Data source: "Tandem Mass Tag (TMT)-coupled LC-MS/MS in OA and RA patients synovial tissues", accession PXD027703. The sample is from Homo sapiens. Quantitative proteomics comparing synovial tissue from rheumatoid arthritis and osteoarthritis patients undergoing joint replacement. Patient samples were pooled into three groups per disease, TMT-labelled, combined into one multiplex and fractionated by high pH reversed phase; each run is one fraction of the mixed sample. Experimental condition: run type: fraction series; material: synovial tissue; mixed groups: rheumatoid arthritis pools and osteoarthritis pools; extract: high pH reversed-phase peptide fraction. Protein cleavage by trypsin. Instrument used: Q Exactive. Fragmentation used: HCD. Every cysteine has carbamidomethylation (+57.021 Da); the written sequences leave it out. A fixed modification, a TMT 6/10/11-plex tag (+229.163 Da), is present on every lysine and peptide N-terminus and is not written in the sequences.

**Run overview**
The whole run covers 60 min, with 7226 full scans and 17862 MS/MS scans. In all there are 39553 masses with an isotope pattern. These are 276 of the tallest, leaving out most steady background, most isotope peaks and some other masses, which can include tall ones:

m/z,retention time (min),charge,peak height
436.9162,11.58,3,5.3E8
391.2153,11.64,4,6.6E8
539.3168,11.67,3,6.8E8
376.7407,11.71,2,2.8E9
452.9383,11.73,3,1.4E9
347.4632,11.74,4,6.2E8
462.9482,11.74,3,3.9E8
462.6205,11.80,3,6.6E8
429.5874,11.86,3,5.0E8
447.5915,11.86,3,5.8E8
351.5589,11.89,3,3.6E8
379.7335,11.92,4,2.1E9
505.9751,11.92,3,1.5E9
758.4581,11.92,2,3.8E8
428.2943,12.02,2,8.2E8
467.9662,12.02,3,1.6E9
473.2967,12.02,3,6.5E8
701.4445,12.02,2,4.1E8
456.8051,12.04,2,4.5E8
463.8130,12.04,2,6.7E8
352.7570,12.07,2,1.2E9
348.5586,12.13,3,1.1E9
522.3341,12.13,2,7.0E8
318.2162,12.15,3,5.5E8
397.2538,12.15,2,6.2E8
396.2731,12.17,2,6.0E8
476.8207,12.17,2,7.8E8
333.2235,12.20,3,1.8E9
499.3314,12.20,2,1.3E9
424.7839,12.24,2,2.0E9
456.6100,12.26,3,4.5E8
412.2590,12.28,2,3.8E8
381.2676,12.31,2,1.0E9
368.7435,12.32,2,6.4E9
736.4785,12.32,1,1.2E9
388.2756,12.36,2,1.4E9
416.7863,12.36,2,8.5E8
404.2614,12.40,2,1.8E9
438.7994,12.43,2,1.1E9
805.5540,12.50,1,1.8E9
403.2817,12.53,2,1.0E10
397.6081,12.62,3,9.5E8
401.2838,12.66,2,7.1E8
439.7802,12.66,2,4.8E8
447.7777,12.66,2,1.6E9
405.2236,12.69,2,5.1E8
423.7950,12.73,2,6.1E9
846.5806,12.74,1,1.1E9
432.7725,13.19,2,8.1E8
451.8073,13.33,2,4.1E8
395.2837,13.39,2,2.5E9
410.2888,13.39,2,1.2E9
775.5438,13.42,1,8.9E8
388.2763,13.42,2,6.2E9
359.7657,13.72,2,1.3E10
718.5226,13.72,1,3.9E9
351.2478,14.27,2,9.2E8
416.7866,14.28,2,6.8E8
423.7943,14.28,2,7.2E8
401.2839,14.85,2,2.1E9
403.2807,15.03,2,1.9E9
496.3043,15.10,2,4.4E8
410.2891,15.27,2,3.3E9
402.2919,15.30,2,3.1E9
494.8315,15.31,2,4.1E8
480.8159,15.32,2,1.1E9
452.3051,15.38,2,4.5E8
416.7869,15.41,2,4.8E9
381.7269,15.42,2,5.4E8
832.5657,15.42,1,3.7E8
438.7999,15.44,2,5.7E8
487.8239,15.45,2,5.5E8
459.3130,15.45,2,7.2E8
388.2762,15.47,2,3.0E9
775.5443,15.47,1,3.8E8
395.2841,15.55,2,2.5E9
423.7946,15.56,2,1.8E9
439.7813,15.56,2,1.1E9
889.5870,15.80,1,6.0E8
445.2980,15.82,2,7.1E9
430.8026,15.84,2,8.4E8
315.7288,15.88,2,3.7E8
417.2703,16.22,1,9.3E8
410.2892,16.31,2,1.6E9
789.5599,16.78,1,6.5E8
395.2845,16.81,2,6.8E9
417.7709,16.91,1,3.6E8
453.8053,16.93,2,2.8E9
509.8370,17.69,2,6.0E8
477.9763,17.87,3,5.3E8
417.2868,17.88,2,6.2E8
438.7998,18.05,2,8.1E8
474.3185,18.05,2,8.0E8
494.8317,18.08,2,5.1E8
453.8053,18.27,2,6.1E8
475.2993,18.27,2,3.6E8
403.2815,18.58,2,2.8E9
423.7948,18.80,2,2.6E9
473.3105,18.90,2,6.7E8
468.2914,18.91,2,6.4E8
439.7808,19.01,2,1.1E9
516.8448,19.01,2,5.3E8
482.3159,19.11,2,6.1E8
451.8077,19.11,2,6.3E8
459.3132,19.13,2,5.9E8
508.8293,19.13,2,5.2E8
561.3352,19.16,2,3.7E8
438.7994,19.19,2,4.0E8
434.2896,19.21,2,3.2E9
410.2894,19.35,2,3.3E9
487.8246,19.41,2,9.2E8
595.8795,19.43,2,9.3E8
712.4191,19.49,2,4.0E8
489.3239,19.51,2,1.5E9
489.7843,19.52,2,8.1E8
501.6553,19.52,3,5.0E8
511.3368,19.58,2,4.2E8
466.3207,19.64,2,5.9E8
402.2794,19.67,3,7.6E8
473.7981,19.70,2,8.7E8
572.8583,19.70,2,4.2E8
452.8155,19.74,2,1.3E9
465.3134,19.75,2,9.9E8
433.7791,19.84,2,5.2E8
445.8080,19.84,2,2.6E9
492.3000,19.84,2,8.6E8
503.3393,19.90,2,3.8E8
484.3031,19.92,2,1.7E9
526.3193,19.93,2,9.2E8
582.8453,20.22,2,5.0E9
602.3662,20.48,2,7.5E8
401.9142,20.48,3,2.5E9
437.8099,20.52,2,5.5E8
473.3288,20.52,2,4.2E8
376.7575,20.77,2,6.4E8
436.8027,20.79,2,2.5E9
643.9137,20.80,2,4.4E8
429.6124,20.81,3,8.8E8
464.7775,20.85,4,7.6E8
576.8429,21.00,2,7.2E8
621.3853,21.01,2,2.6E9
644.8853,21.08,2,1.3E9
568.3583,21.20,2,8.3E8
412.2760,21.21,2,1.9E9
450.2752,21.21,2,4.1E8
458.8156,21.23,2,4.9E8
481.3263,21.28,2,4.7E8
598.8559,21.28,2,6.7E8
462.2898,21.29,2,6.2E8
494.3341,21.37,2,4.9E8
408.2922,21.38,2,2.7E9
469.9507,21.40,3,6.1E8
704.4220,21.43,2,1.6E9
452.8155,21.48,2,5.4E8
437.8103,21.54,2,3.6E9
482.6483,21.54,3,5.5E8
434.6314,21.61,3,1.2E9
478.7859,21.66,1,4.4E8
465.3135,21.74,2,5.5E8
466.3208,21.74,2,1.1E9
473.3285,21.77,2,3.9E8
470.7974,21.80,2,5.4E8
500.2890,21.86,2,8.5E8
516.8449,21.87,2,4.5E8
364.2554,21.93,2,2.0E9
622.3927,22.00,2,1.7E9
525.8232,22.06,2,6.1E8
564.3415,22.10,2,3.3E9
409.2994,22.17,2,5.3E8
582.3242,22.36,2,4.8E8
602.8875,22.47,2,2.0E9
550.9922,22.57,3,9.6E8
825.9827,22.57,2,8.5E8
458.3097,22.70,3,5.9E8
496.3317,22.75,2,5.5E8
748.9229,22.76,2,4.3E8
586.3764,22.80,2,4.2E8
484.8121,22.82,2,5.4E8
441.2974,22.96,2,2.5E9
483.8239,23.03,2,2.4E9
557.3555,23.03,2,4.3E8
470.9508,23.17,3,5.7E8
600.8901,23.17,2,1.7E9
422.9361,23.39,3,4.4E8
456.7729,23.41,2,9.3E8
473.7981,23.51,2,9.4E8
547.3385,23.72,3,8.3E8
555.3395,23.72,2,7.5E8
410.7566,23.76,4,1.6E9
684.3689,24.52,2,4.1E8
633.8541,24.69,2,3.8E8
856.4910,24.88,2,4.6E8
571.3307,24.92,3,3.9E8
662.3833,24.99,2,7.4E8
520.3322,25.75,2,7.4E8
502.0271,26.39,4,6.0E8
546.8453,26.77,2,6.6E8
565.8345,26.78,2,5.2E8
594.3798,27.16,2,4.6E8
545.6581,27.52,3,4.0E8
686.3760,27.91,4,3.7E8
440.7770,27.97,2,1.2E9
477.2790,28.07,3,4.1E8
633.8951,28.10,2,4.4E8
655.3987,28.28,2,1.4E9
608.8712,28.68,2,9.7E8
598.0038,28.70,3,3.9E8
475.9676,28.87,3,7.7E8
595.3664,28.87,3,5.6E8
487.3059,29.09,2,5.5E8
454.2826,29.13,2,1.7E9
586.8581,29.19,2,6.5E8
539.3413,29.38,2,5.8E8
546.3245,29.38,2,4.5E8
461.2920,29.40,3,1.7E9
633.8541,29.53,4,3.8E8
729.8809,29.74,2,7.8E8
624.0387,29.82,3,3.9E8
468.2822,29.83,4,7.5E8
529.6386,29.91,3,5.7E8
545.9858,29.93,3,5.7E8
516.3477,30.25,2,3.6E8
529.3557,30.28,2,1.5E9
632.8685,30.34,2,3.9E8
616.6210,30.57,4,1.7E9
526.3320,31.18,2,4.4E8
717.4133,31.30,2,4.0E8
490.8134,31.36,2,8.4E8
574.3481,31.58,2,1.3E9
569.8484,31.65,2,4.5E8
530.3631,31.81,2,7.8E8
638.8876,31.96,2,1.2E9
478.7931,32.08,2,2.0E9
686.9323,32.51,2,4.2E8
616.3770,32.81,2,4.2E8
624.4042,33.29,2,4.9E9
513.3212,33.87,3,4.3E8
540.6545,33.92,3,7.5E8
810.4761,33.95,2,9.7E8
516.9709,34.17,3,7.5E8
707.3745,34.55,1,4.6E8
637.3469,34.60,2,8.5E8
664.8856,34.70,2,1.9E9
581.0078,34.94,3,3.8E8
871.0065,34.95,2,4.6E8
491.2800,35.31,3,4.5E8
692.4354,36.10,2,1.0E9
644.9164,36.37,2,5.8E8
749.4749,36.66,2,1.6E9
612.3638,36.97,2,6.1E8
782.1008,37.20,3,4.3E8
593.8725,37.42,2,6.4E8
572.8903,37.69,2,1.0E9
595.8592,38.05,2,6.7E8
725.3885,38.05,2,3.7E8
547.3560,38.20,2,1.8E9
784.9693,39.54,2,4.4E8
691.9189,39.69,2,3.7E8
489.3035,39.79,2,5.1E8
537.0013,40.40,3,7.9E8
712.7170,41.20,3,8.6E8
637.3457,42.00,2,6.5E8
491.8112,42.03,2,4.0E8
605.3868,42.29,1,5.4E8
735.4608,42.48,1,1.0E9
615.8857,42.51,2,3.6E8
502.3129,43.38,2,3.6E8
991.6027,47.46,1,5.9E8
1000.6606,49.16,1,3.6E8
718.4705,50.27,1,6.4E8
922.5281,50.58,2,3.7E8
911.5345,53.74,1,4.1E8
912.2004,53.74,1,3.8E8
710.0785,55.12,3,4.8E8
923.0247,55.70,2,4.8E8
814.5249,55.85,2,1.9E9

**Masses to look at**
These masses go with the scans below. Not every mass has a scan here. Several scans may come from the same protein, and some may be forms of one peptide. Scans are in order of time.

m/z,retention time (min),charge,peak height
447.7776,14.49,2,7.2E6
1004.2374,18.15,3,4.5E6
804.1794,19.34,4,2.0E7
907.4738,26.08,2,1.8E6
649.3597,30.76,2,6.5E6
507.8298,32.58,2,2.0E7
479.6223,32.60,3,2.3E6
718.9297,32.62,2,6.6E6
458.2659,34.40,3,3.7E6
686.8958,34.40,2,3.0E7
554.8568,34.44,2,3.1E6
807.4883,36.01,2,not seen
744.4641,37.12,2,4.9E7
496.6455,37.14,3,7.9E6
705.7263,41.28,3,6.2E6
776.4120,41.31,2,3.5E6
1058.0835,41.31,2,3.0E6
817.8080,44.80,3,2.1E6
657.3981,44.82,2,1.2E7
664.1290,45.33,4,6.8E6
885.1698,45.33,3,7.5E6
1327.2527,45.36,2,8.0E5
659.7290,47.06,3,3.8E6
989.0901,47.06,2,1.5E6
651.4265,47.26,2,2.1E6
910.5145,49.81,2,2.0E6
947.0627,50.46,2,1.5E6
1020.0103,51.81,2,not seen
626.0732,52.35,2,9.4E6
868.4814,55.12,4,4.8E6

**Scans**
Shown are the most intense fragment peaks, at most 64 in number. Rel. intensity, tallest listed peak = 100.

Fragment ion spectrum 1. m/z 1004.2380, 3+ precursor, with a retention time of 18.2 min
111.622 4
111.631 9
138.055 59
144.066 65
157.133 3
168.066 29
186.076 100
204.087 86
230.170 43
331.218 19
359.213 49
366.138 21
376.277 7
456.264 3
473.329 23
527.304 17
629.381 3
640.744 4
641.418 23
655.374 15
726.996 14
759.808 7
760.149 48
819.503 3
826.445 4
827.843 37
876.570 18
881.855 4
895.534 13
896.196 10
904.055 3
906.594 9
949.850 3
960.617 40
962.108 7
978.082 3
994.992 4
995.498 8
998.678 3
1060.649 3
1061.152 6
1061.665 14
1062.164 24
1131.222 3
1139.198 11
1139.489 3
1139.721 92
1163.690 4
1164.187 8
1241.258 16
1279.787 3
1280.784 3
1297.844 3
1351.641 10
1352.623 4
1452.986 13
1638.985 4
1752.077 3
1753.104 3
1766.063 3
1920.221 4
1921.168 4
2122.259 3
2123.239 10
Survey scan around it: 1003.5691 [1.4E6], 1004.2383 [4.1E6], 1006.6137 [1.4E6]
Proposed peptide: ENISAVRNIVLTHLIK with an N-glycan of about 730 Da, composition not settled, taking the precursor as the M+2 isotope peak
Confidence in the match: 90%
Fragment matches:
- 138.055: HexNAc fragment oxonium
- 144.066: HexNAc fragment oxonium
- 168.066: HexNAc-2H2O oxonium
- 186.076: HexNAc-H2O oxonium
- 204.087: HexNAc oxonium
- 230.170: tag ion
- 331.218: a1
- 359.213: b1
- 366.138: HexHexNAc oxonium
- 376.277: y1
- 640.744: y15+++
- 655.374: b4-H2O
- 760.149: Y0+++
- 826.445: b6-NH3
- 827.843: Y1+++
- 895.534: b14++
- 960.617: y15++
- 1139.721: Y0++
- 1241.258: Y1++
- 1920.221: y15

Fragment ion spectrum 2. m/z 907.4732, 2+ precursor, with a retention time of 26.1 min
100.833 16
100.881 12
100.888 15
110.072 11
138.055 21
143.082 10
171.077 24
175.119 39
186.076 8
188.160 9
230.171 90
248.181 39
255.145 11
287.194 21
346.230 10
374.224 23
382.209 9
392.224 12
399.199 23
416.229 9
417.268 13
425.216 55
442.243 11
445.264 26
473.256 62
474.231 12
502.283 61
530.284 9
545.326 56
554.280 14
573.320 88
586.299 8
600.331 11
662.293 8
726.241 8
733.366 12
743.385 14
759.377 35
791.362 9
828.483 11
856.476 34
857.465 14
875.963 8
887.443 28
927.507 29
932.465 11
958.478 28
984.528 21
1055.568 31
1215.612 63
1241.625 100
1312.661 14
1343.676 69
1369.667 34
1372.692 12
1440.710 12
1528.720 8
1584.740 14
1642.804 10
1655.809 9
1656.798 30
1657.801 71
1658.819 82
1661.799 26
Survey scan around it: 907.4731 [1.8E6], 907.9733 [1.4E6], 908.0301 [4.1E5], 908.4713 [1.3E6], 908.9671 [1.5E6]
Proposed peptide: GSAGAP(+15.99)GIAGAP(+15.99)GFP(+15.99)GPR
Confidence in the match: 70%
Fragment matches:
- 143.082: int P(+15.99)G-CO
- 171.077: int P(+15.99)G
- 175.119: y1
- 230.171: tag ion
- 255.145: y2-NH3
- 287.194: b1
- 346.230: a2
- 374.224: b2
- 417.268: a3
- 425.216: y4-NH3
- 442.243: y4
- 445.264: b3
- 502.283: b4
- 545.326: a5
- 573.320: b5
- 743.385: b7
- 759.377: y7
- 828.483: a8
- 856.476: b8
- 887.443: y9
- 927.507: b9
- 958.478: y10
- 984.528: b10
- 1055.568: b11
- 1241.625: y13
- 1312.661: y14
- 1369.667: y15
- 1372.692: b14
- 1440.710: y16

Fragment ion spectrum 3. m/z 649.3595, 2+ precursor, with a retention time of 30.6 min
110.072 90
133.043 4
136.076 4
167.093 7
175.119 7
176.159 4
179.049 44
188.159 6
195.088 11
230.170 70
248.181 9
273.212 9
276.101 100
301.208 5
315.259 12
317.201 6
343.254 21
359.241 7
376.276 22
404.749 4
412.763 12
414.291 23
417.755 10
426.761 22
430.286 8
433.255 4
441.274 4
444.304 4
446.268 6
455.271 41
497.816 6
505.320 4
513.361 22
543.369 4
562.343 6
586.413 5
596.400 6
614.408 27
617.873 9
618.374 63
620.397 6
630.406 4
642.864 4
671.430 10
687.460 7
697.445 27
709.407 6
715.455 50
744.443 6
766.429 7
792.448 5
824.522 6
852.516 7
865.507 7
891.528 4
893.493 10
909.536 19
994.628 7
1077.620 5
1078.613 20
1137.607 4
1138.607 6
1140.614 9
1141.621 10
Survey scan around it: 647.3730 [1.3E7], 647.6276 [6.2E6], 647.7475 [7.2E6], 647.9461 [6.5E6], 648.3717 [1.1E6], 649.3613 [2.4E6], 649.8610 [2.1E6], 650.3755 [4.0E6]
Proposed peptide: LAVTTHGLPC
Confidence in the match: 99%
Fragment matches:
- 110.072: immonium H
- 133.043: immonium C(cam)
- 167.093: int HG-CO
- 179.049: y1
- 195.088: int HG
- 230.170: tag ion
- 276.101: y2
- 315.259: a1
- 343.254: b1
- 414.291: b2
- 417.755: b6-H2O++
- 426.761: b6++
- 446.268: b7-H2O++
- 455.271: b7++
- 513.361: b3
- 586.413: a4
- 596.400: b4-H2O
- 614.408: b4
- 687.460: a5
- 697.445: b5-H2O
- 715.455: b5
- 824.522: a6
- 852.516: b6
- 891.528: b7-H2O
- 909.536: b7

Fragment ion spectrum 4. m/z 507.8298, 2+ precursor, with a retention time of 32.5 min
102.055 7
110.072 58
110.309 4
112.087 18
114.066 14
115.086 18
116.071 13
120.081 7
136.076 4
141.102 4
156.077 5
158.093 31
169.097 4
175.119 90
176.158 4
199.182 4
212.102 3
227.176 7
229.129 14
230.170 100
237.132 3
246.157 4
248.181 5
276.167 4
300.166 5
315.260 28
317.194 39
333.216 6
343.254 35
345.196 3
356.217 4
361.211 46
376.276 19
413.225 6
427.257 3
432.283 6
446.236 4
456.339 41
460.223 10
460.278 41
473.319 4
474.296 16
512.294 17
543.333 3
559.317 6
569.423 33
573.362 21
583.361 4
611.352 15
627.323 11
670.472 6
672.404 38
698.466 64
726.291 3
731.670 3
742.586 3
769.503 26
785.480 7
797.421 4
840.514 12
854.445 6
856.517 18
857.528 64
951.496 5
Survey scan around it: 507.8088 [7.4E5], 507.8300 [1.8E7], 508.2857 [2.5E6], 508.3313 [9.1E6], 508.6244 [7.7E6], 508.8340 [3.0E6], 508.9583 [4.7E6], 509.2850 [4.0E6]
Proposed peptide: ILLEAAR
Confidence in the match: 95%
Fragment matches:
- 102.055: immonium E
- 112.087: immonium R-NH3
- 158.093: y1-NH3
- 175.119: y1
- 199.182: int LL-CO
- 227.176: int LL
- 229.129: y2-NH3
- 230.170: tag ion
- 246.157: y2
- 300.166: y3-NH3
- 315.260: a1
- 317.194: y3
- 343.254: b1
- 356.217: int LLE
- 427.257: int LLEA
- 446.236: y4
- 456.339: b2
- 559.317: y5
- 569.423: b3
- 670.472: a4
- 672.404: y6
- 698.466: b4
- 769.503: b5

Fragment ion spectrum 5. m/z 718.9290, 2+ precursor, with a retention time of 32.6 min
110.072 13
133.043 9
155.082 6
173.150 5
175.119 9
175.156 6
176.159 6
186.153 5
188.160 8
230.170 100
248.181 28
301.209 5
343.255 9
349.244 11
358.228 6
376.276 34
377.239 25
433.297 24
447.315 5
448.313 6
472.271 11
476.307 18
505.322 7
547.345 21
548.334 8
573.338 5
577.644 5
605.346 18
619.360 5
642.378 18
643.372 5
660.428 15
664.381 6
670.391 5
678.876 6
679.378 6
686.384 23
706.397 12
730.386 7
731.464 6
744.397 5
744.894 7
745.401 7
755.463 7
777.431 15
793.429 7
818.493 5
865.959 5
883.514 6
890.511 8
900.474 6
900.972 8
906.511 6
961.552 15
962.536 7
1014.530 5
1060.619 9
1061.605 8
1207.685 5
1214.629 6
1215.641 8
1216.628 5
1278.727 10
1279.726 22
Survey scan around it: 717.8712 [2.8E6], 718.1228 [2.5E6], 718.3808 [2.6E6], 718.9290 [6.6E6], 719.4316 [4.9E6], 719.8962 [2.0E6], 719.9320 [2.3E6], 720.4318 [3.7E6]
Proposed peptide: FVALASNEK
Confidence in the match: 99%
Fragment matches:
- 230.170: tag ion
- 349.244: a1
- 376.276: y1
- 377.239: b1
- 448.313: a2
- 472.271: y7-H2O++
- 476.307: b2
- 505.322: y2
- 547.345: b3
- 619.360: y3
- 660.428: b4
- 706.397: y4
- 731.464: b5
- 777.431: y5
- 818.493: b6
- 890.511: y6
- 961.552: y7
- 1060.619: y8

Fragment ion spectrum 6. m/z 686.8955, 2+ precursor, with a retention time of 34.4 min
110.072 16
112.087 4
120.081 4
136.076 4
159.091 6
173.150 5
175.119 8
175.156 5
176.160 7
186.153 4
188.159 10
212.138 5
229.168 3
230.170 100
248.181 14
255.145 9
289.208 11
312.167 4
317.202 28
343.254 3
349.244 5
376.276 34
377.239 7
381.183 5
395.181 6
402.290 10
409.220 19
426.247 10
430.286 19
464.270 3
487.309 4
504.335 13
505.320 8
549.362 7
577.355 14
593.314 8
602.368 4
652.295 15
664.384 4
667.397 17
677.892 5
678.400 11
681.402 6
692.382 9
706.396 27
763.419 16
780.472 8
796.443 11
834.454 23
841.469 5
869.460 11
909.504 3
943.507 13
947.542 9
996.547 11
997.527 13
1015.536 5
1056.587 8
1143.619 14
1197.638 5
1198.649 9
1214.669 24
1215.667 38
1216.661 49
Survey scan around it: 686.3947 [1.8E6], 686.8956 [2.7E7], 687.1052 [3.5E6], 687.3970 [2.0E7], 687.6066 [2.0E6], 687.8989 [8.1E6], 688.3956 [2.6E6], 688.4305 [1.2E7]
Proposed peptide: FSEVAALPGPR
Confidence in the match: 99%
Fragment matches:
- 112.087: immonium R-NH3
- 120.081: immonium F
- 175.119: y1
- 230.170: tag ion
- 255.145: y2-NH3
- 312.167: y3-NH3
- 349.244: a1
- 377.239: b1
- 409.220: y4-NH3
- 426.247: y4
- 464.270: b2
- 593.314: b3
- 664.384: y7-NH3
- 677.892: prec-H2O++
- 681.402: y7
- 692.382: b4
- 763.419: b5
- 780.472: y8
- 834.454: b6
- 947.542: b7
- 996.547: y10

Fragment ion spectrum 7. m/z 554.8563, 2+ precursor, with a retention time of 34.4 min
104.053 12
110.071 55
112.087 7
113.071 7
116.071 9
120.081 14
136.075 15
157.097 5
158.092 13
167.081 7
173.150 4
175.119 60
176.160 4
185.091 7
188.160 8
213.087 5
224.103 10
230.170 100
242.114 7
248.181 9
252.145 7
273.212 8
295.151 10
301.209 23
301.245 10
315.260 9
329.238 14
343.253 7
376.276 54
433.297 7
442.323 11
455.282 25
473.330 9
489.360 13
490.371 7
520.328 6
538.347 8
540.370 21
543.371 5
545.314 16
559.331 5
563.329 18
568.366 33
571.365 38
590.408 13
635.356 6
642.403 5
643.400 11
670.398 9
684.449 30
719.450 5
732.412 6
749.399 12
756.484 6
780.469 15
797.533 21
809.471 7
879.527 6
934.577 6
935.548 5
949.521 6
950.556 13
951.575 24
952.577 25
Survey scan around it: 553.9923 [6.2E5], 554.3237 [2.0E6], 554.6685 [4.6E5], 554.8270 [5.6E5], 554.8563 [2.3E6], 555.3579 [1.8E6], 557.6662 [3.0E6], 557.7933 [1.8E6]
Proposed peptide: VLEILHR
Confidence in the match: 95%
Fragment matches:
- 110.071: immonium H
- 112.087: immonium R-NH3
- 158.092: y1-NH3
- 175.119: y1
- 230.170: tag ion
- 295.151: y2-NH3
- 301.245: a1
- 329.238: b1
- 442.323: b2
- 538.347: y4
- 543.371: a3
- 571.365: b3
- 684.449: b4
- 780.469: y6
- 797.533: b5

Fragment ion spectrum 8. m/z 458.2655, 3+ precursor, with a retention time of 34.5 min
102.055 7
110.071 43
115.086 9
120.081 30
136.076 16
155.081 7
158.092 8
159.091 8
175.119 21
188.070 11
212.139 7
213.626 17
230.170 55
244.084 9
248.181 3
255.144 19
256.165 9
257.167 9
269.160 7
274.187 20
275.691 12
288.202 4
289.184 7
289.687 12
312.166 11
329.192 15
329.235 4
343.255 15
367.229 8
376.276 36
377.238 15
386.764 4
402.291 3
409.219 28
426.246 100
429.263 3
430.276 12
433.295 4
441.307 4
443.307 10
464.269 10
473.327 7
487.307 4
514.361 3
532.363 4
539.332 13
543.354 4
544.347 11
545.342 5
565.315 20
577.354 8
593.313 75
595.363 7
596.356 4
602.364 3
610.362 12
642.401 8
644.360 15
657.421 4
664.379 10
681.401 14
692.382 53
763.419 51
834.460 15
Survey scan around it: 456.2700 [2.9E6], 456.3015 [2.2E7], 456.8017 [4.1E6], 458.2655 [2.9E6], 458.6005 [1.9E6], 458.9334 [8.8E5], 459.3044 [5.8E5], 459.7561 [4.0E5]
Same neutral mass as scan 6, in a different charge state and at about the same time. The peaks in common include scan 6's b2, b3, b4, b5, b6, y1, y4 and y7.
Proposed peptide: FSEVAALPGPR
Confidence in the match: 99%
Fragment matches:
- 102.055: immonium E
- 120.081: immonium F
- 155.081: int PG
- 158.092: y1-NH3
- 175.119: y1
- 213.626: y4++
- 230.170: tag ion
- 255.144: y2-NH3
- 256.165: int AAL
- 312.166: y3-NH3
- 329.192: y3
- 377.238: b1
- 409.219: y4-NH3
- 426.246: y4
- 464.269: b2
- 539.332: y5
- 565.315: a3
- 593.313: b3
- 610.362: y6
- 664.379: y7-NH3
- 681.401: y7
- 692.382: b4
- 763.419: b5
- 834.460: b6

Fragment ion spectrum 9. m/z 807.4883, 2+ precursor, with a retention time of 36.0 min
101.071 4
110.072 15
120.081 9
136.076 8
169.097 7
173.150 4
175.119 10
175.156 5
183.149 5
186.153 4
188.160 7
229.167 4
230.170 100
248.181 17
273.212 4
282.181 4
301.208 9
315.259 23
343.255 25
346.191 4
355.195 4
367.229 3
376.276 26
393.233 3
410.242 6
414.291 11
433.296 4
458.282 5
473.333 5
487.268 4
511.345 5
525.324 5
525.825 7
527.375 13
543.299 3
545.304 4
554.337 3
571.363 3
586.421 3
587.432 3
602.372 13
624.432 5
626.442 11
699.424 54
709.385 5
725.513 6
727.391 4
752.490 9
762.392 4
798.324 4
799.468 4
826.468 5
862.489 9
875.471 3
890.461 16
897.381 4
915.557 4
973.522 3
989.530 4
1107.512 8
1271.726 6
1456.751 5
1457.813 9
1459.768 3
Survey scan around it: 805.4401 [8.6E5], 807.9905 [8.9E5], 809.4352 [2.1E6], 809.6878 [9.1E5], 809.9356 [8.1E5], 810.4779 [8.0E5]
Proposed peptide: IPALQYPPEK
Confidence in the match: 99%
Fragment matches:
- 101.071: immonium Q
- 136.076: immonium Y
- 230.170: tag ion
- 282.181: int PAL
- 315.259: a1
- 343.255: b1
- 376.276: y1
- 410.242: int PALQ
- 487.268: y6-NH3++
- 511.345: b3
- 602.372: y3
- 624.432: b4
- 699.424: y4
- 752.490: b5
- 862.489: y5
- 915.557: b6
- 973.522: y6-NH3
- 1271.726: y9

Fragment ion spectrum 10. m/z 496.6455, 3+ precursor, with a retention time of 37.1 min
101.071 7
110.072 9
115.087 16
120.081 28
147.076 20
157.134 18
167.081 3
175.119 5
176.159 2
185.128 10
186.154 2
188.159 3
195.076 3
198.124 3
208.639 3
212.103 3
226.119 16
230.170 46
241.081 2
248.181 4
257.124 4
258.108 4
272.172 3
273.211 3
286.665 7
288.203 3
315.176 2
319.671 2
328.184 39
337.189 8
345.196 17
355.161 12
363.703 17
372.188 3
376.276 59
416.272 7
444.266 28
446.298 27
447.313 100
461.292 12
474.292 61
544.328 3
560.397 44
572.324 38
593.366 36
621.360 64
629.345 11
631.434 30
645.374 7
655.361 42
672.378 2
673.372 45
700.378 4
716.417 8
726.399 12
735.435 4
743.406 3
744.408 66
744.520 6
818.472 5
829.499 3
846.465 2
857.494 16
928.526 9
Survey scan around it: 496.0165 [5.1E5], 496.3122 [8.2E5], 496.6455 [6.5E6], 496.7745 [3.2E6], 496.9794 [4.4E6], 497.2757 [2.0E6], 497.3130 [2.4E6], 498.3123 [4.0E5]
Proposed peptide: DVQTALALAK
Confidence in the match: 99%
Fragment matches:
- 101.071: immonium Q
- 157.134: int AL-CO
- 185.128: int AL
- 230.170: tag ion
- 345.196: b1
- 376.276: y1
- 416.272: a2
- 444.266: b2
- 447.313: y2
- 544.328: a3
- 560.397: y3
- 572.324: b3
- 631.434: y4
- 645.374: a4
- 655.361: b4-H2O
- 673.372: b4
- 716.417: a5
- 726.399: b5-H2O
- 744.408: b5
- 744.520: y5
- 829.499: a6
- 857.494: b6
- 928.526: b7

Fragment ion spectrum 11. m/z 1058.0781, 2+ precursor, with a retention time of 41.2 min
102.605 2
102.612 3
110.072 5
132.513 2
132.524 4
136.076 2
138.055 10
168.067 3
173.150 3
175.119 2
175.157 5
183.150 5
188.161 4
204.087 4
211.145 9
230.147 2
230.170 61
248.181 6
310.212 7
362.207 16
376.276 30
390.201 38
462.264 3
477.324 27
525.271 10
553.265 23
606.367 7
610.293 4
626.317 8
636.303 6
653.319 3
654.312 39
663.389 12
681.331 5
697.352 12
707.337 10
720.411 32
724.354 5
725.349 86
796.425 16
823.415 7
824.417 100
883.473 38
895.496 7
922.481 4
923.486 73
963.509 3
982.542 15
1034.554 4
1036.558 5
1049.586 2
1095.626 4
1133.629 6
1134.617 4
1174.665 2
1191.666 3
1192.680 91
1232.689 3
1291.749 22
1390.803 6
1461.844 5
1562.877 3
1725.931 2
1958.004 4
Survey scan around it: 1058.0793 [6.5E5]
Proposed peptide: CYTAVVPLVYGGETK
Confidence in the match: 99%
Fragment matches:
- 136.076: immonium Y
- 183.150: int PL-CO
- 211.145: int PL
- 230.170: tag ion
- 310.212: int VPL
- 362.207: a1
- 376.276: y1
- 390.201: b1
- 477.324: y2
- 525.271: a2
- 553.265: b2
- 606.367: y3
- 626.317: a3
- 636.303: b3-H2O
- 654.312: b3
- 663.389: y4
- 697.352: a4
- 707.337: b4-H2O
- 720.411: y5
- 725.349: b4
- 796.425: a5
- 824.417: b5
- 883.473: y6
- 895.496: a6
- 923.486: b6
- 982.542: y7
- 1095.626: y8
- 1133.629: b8
- 1174.665: y9-H2O
- 1192.680: y9
- 1232.689: b9
- 1291.749: y10
- 1390.803: y11
- 1461.844: y12

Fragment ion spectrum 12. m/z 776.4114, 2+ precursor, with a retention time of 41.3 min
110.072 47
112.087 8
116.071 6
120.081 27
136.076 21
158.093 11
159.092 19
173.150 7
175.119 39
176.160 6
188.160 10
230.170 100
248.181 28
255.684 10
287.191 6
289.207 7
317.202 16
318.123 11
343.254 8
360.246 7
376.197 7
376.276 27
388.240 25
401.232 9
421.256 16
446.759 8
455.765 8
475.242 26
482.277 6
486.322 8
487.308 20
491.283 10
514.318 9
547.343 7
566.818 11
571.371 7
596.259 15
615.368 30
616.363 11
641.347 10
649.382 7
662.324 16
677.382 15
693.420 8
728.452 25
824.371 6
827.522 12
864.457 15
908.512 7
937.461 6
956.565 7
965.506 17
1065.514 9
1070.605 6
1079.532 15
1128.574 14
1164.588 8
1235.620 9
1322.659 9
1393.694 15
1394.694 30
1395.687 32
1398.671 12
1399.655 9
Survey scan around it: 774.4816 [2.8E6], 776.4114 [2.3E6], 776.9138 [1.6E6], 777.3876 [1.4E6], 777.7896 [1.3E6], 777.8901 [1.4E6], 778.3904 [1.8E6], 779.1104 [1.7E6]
Proposed peptide: SAVQLVENFCR
Confidence in the match: 99%
Fragment matches:
- 112.087: immonium R-NH3
- 120.081: immonium F
- 158.093: y1-NH3
- 175.119: y1
- 230.170: tag ion
- 289.207: a1
- 317.202: b1
- 318.123: y2-NH3
- 360.246: a2
- 388.240: b2
- 487.308: b3
- 596.259: y4
- 615.368: b4
- 728.452: b5
- 824.371: y6
- 827.522: b6
- 937.461: y7
- 956.565: b7
- 1065.514: y8
- 1070.605: b8
- 1164.588: y9
- 1235.620: y10

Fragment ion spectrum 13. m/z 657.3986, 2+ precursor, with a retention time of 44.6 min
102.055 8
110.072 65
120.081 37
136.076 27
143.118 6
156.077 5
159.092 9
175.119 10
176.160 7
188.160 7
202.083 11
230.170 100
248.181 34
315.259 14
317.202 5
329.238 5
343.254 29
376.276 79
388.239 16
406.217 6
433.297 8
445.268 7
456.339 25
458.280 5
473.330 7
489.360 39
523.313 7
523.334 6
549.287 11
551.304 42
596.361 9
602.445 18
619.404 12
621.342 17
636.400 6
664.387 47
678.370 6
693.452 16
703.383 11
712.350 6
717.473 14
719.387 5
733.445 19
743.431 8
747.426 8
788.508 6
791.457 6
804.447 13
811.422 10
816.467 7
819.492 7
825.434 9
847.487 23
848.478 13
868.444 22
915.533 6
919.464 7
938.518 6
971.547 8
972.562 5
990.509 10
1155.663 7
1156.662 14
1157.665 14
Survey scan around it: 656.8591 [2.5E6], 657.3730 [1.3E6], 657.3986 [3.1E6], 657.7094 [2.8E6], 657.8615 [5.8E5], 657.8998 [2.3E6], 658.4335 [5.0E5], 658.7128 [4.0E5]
Proposed peptide: LYDGLFK
Confidence in the match: 90%
Fragment matches:
- 120.081: immonium F
- 136.076: immonium Y
- 230.170: tag ion
- 315.259: a1
- 343.254: b1
- 376.276: y1
- 523.334: y2
- 619.404: y3-NH3
- 621.342: b3
- 678.370: b4
- 693.452: y4
- 791.457: b5
- 938.518: b6
- 971.547: y6

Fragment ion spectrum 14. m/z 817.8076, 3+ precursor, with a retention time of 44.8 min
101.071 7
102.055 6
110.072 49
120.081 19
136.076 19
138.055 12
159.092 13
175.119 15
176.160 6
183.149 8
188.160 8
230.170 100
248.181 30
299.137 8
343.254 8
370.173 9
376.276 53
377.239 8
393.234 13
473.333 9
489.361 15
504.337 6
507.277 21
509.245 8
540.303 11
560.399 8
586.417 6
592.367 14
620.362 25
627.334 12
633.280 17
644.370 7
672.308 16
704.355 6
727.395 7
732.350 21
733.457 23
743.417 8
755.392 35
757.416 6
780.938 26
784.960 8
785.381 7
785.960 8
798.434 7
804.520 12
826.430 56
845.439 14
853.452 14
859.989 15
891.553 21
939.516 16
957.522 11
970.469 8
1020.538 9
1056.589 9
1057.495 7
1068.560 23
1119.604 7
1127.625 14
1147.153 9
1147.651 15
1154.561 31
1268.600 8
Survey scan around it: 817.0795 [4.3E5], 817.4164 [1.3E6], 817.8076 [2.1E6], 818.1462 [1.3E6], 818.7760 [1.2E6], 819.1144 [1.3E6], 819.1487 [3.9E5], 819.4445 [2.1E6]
Proposed peptide: YNILPEKEDSPFALK
Confidence in the match: 99%
Fragment matches:
- 102.055: immonium E
- 120.081: immonium F
- 136.076: immonium Y
- 230.170: tag ion
- 376.276: y1
- 393.234: b1
- 489.361: y2
- 507.277: b2
- 560.399: y3
- 592.367: a3
- 620.362: b3
- 780.938: b9++
- 804.520: y5
- 859.989: y11++
- 891.553: y6

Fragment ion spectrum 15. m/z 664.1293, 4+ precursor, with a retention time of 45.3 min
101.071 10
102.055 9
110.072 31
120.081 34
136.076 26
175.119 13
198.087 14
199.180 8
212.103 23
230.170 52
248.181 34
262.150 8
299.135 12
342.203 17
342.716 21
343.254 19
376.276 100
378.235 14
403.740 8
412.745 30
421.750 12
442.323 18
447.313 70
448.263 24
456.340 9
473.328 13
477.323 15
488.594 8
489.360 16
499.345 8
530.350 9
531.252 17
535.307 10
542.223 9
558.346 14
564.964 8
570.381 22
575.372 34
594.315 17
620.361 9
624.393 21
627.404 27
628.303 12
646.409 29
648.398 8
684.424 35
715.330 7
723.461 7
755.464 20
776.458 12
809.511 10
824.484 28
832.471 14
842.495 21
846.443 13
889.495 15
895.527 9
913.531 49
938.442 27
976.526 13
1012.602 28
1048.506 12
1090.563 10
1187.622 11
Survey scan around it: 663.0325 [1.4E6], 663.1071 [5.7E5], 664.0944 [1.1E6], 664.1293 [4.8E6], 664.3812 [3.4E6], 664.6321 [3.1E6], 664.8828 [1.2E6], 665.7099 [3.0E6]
Proposed peptide: LVGQGASAVLLDLPNSGGEAQAK
Confidence in the match: 99%
Fragment matches:
- 101.071: immonium Q
- 102.055: immonium E
- 212.103: int PN
- 230.170: tag ion
- 299.135: int PNS
- 342.203: int LLD
- 343.254: b1
- 376.276: y1
- 442.323: b2
- 447.313: y2
- 499.345: b3
- 542.223: int PNSGGE
- 558.346: y3-NH3
- 575.372: y3
- 594.315: y10++
- 627.404: b4
- 646.409: y4
- 684.424: b5
- 755.464: b6
- 824.484: b7-H2O
- 832.471: y6
- 842.495: b7
- 889.495: y7
- 895.527: b8-H2O
- 913.531: b8
- 976.526: y8
- 1012.602: b9
- 1090.563: y9
- 1187.622: y10

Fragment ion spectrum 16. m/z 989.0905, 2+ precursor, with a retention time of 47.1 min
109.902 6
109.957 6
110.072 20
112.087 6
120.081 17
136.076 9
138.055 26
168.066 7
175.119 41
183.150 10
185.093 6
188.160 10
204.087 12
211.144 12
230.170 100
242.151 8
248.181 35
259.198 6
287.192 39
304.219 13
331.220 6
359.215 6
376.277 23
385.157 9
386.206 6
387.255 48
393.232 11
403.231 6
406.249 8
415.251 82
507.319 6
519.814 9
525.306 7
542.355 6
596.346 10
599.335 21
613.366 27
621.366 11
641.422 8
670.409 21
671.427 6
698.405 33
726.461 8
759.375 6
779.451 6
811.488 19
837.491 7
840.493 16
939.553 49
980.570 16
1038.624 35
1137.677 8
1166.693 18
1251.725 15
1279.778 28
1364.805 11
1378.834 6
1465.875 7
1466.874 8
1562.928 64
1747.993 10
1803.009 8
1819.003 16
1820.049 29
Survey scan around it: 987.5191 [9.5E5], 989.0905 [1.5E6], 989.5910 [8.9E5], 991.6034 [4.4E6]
Proposed peptide: GQPSVLQVVNLPIVER
Confidence in the match: 99%
Fragment matches:
- 112.087: immonium R-NH3
- 175.119: y1
- 183.150: int LP-CO
- 185.093: int PS
- 211.144: int LP
- 230.170: tag ion
- 242.151: int LQ
- 259.198: a1
- 287.192: b1
- 386.206: y3-NH3
- 387.255: a2
- 403.231: y3
- 415.251: b2
- 519.814: y9++
- 525.306: int PSVLQ
- 596.346: y5-NH3
- 599.335: b4
- 613.366: y5
- 670.409: a5
- 698.405: b5
- 726.461: y6
- 811.488: b6
- 837.491: y15-NH3++
- 840.493: y7
- 939.553: b7
- 980.570: prec-NH3++
- 1038.624: b8
- 1137.677: b9
- 1166.693: y10
- 1251.725: b10
- 1279.778: y11
- 1364.805: b11
- 1378.834: y12
- 1465.875: y13
- 1466.874: y13 iso1
- 1562.928: y14

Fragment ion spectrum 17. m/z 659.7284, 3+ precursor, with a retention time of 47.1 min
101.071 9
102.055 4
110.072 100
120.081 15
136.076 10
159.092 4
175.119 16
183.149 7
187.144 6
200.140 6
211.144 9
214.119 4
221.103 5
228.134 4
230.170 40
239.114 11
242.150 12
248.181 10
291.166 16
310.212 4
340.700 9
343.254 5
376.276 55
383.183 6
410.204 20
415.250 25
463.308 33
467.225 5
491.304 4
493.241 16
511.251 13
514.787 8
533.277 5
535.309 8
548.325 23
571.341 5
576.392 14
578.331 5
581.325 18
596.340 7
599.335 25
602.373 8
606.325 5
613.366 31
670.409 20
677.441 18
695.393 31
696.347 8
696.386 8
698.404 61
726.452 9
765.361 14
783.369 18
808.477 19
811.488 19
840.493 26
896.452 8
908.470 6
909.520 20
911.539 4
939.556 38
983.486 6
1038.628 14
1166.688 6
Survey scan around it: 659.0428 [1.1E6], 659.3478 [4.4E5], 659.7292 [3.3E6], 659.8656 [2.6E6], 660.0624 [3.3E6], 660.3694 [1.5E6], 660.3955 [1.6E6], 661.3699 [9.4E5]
The same neutral mass as scan 16, at another charge and at about the same time. Recurring here: that scan's b4, b5, b6, y1, y5, y6, y7 and y10.
Proposed peptide: GQPSVLQVVNLPIVER
Confidence in the match: 99%
Fragment matches:
- 101.071: immonium Q
- 102.055: immonium E
- 175.119: y1
- 230.170: tag ion
- 310.212: int PIV
- 415.250: b2
- 571.341: a4
- 581.325: b4-H2O
- 596.340: y5-NH3
- 599.335: b4
- 613.366: y5
- 670.409: a5
- 698.404: b5
- 726.452: y6
- 811.488: b6
- 840.493: y7
- 1166.688: y10

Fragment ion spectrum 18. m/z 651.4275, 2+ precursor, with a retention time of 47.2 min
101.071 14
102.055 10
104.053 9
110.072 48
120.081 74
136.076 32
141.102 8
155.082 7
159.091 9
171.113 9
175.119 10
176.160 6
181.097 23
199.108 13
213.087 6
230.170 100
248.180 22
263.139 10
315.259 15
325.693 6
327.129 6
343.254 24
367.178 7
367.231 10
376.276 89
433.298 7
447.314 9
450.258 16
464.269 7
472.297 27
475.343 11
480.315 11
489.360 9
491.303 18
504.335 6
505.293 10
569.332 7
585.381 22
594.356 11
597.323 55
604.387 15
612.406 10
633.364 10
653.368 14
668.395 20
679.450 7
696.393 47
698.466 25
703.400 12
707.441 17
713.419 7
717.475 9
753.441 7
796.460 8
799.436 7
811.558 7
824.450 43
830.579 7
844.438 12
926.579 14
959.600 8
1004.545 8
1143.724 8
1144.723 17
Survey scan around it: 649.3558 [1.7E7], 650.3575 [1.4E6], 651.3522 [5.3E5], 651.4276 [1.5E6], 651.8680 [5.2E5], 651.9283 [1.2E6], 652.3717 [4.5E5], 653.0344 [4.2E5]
Proposed peptide: LELLIDK
Confidence in the match: 99%
Fragment matches:
- 102.055: immonium E
- 230.170: tag ion
- 315.259: a1
- 343.254: b1
- 376.276: y1
- 472.297: b2
- 491.303: y2
- 585.381: b3
- 604.387: y3
- 698.466: b4
- 717.475: y4
- 811.558: b5
- 926.579: b6
- 959.600: y6

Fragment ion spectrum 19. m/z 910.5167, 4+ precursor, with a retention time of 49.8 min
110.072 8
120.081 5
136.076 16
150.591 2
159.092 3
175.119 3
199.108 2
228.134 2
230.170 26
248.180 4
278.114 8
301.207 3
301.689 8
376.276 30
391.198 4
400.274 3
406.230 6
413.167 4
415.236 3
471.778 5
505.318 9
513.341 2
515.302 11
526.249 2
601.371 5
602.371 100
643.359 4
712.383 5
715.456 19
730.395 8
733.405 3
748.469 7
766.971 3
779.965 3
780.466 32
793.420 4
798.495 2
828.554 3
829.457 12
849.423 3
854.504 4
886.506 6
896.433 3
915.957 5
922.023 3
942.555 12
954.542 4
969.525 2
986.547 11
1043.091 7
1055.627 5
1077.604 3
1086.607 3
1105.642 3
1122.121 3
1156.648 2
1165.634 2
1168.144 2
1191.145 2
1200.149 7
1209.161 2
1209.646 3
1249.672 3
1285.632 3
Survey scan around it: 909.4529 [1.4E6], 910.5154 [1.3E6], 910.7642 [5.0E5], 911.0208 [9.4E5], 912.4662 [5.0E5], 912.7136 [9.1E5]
Proposed peptide: AVDQSVLLM(+15.99)KPEAELSVSSVYN(+0.98)LLTVK at M+1
Confidence in the match: 65%
Not ruled out: AVDQSVLLM(+15.99)KPEAELSVSSVYNLLTVK at M+2 20%
A deamidated peptide is hard to tell from a heavier isotope of the unmodified one.
Fragment matches under the best match:
- 136.076: immonium Y
- 230.170: tag ion
- 301.207: b1
- 376.276: y1
- 400.274: b2
- 515.302: b3
- 643.359: b4
- 712.383: b5-H2O
- 730.395: b5
- 780.466: b10++
- 829.457: b6
- 942.555: b7
- 1055.627: b8

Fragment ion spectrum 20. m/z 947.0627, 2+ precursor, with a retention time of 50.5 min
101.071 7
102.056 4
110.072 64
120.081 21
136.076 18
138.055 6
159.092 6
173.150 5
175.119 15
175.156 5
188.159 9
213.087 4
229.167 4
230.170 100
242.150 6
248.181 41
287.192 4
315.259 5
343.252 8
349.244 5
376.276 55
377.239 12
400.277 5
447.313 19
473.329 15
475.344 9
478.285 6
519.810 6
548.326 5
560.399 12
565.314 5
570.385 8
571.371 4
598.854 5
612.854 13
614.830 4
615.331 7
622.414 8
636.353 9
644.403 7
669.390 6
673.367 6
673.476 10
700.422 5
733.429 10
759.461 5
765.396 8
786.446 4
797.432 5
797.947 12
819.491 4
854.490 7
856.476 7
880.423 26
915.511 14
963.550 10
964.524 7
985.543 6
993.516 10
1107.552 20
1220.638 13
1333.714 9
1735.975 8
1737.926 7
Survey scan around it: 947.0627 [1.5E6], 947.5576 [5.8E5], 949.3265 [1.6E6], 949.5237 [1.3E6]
Proposed peptide: FTSAEDLNLLIAK
Confidence in the match: 99%
Fragment matches:
- 102.056: immonium E
- 120.081: immonium F
- 230.170: tag ion
- 349.244: a1
- 376.276: y1
- 377.239: b1
- 447.313: y2
- 478.285: b2
- 560.399: y3
- 565.314: b3
- 636.353: b4
- 673.476: y4
- 765.396: b5
- 880.423: b6
- 993.516: b7
- 1107.552: b8
- 1220.638: b9
- 1333.714: b10

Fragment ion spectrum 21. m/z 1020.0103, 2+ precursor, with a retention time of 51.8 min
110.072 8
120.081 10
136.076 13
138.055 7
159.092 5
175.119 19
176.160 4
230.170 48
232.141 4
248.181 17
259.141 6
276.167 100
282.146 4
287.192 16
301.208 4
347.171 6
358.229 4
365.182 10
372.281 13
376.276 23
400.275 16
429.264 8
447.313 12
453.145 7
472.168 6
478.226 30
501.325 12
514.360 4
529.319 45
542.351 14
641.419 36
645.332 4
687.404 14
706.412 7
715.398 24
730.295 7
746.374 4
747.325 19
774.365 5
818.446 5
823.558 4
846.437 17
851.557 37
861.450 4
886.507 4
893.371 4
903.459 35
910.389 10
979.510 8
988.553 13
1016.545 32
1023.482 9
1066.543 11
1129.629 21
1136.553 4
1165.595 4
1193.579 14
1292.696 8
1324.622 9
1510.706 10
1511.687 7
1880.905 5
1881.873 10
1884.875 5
Proposed peptide: GLEWMGIIYPGDSDTR
Confidence in the match: 99%
Fragment matches:
- 136.076: immonium Y
- 159.092: immonium W
- 175.119: y1
- 230.170: tag ion
- 259.141: y2-NH3
- 276.167: y2
- 287.192: b1
- 372.281: a2
- 400.275: b2
- 472.168: int PGDSD
- 478.226: y4
- 501.325: a3
- 529.319: b3
- 687.404: a4
- 715.398: b4
- 730.295: y7-NH3
- 747.325: y7
- 818.446: a5
- 846.437: b5
- 893.371: y8-NH3
- 903.459: b6
- 910.389: y8
- 988.553: a7
- 1016.545: b7
- 1023.482: y9
- 1129.629: b8
- 1136.553: y10
- 1193.579: y11
- 1292.696: b9
- 1324.622: y12
- 1510.706: y13

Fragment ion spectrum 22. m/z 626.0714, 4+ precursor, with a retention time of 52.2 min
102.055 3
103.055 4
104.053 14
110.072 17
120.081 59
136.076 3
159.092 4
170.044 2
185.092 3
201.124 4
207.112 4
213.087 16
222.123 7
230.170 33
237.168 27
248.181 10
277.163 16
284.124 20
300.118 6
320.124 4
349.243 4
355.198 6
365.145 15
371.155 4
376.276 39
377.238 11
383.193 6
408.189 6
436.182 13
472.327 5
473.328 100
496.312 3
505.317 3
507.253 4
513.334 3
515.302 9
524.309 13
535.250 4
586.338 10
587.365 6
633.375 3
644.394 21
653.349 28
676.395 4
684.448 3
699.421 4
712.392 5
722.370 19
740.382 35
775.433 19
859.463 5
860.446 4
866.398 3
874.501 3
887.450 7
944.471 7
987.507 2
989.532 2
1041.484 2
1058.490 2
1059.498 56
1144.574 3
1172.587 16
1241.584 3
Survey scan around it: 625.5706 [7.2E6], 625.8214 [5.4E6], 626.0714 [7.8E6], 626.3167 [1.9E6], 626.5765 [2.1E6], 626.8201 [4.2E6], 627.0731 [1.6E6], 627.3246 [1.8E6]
Proposed peptide: unidentified

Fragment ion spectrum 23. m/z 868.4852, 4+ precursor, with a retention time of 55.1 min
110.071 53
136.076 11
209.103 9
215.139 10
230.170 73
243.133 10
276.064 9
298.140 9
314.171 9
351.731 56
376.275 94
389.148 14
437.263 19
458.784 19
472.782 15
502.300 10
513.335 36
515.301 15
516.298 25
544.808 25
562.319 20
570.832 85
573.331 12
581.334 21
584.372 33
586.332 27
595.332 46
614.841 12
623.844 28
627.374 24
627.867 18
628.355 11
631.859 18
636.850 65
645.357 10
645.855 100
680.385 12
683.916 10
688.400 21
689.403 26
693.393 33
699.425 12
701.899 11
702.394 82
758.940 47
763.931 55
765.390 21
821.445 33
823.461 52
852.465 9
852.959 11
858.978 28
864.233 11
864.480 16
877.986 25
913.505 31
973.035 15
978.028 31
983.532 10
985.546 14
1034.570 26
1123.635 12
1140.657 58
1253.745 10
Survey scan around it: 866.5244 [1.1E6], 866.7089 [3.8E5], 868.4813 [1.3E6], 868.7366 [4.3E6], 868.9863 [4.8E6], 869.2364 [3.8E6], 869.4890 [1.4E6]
Proposed peptide: KDGNASGTTLLEALDCILPPTRPTDK
Confidence in the match: 99%
Fragment matches:
- 215.139: int TL
- 230.170: tag ion
- 243.133: int LE
- 276.064: int DC
- 314.171: int LEA
- 351.731: b2++
- 376.275: y1
- 389.148: int LDC
- 437.263: b4++
- 472.782: b5++
- 516.298: b6++
- 544.808: b7++
- 562.319: y8-NH3++
- 570.832: y8++
- 586.332: b8-H2O++
- 595.332: b8++
- 627.374: y9++
- 636.850: b9-H2O++
- 645.855: b9++
- 683.916: y10++
- 689.403: y4
- 693.393: b10-H2O++
- 702.394: b10++
- 758.940: b11++
- 763.931: y11++
- 821.445: y12++
- 823.461: b12++
- 858.978: b13++
- 864.233: prec-NH3++++
- 864.480: prec-NH3++++ iso1
- 877.986: y13++
- 913.505: y14++
- 973.035: b15++
- 978.028: y15++
- 1034.570: y16++
- 1123.635: y8-NH3
- 1140.657: y8
- 1253.745: y9

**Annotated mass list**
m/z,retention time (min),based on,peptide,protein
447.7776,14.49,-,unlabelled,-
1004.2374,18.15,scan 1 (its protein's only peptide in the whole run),"ENISAVRNIVLTHLIK with an N-glycan of about 730 Da, composition not settled, taking the precursor as the M+2 isotope peak",SPEF2 (rests on one peptide)
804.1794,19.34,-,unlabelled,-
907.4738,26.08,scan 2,GSAGAP(+15.99)GIAGAP(+15.99)GFP(+15.99)GPR (uncertain),"COL2A1, if the peptide is right"
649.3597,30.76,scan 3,LAVTTHGLPC,F2
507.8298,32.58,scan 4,ILLEAAR,ALDH9A1 (or a close relative)
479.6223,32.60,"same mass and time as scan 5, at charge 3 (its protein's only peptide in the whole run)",FVALASNEK,DFFA (rests on one peptide)
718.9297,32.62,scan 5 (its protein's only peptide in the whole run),FVALASNEK,DFFA (rests on one peptide)
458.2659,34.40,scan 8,FSEVAALPGPR,PLIN1
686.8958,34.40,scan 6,FSEVAALPGPR,PLIN1
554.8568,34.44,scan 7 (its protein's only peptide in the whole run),VLEILHR,HERC4 (or a close relative) (rests on one peptide)
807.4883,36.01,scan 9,IPALQYPPEK,PLIN1
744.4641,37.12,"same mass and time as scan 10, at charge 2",DVQTALALAK,HSD17B10
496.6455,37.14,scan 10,DVQTALALAK,HSD17B10
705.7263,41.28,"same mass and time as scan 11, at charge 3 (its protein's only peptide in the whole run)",CYTAVVPLVYGGETK,JCHAIN (rests on one peptide)
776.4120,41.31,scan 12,SAVQLVENFCR,F2
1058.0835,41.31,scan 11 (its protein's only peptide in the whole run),CYTAVVPLVYGGETK,JCHAIN (rests on one peptide)
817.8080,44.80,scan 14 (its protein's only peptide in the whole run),YNILPEKEDSPFALK,PZP (rests on one peptide)
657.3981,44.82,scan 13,LYDGLFK,DDB1
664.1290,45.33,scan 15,LVGQGASAVLLDLPNSGGEAQAK,HSD17B10
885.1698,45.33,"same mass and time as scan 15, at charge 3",LVGQGASAVLLDLPNSGGEAQAK,HSD17B10
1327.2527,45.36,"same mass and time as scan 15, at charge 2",LVGQGASAVLLDLPNSGGEAQAK,HSD17B10
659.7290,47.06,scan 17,GQPSVLQVVNLPIVER,F2
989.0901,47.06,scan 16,GQPSVLQVVNLPIVER,F2
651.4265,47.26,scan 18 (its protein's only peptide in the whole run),LELLIDK,VAMP7 (rests on one peptide)
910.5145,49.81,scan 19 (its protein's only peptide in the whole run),AVDQSVLLM(+15.99)KPEAELSVSSVYN(+0.98)LLTVK at M+1 (uncertain),PZP (rests on one peptide)
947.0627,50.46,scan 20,FTSAEDLNLLIAK,DDB1
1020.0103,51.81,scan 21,GLEWMGIIYPGDSDTR,IGHV5-51
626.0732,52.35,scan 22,unlabelled,-
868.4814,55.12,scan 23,KDGNASGTTLLEALDCILPPTRPTDK,EEF1A1 (or a close relative)

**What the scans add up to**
- Scans 3, 12, 16 and 17: 3 peptides of Prothrombin (F2, P00734). These scans cover residues 225-234, 253-263 and 518-533 of its 622 residues.
- Scans 6, 8 and 9: 2 peptides of Perilipin-1 (PLIN1, O60240). These scans cover residues 102-111 and 319-329 of its 522 residues.
- Scans 10 and 15: 2 peptides of 3-hydroxyacyl-CoA dehydrogenase type-2 (HSD17B10, Q99714). These scans cover residues 30-52 and 70-79 of its 261 residues.
- Scans 13 and 20: 2 peptides of DNA damage-binding protein 1 (DDB1, Q16531). These scans cover residues 23-35 and 135-141 of its 1140 residues.
- Scans 14 and 19: 2 peptides of Pregnancy zone protein (PZP, P20742). These scans cover residues 595-621 and 1336-1350 of its 1482 residues.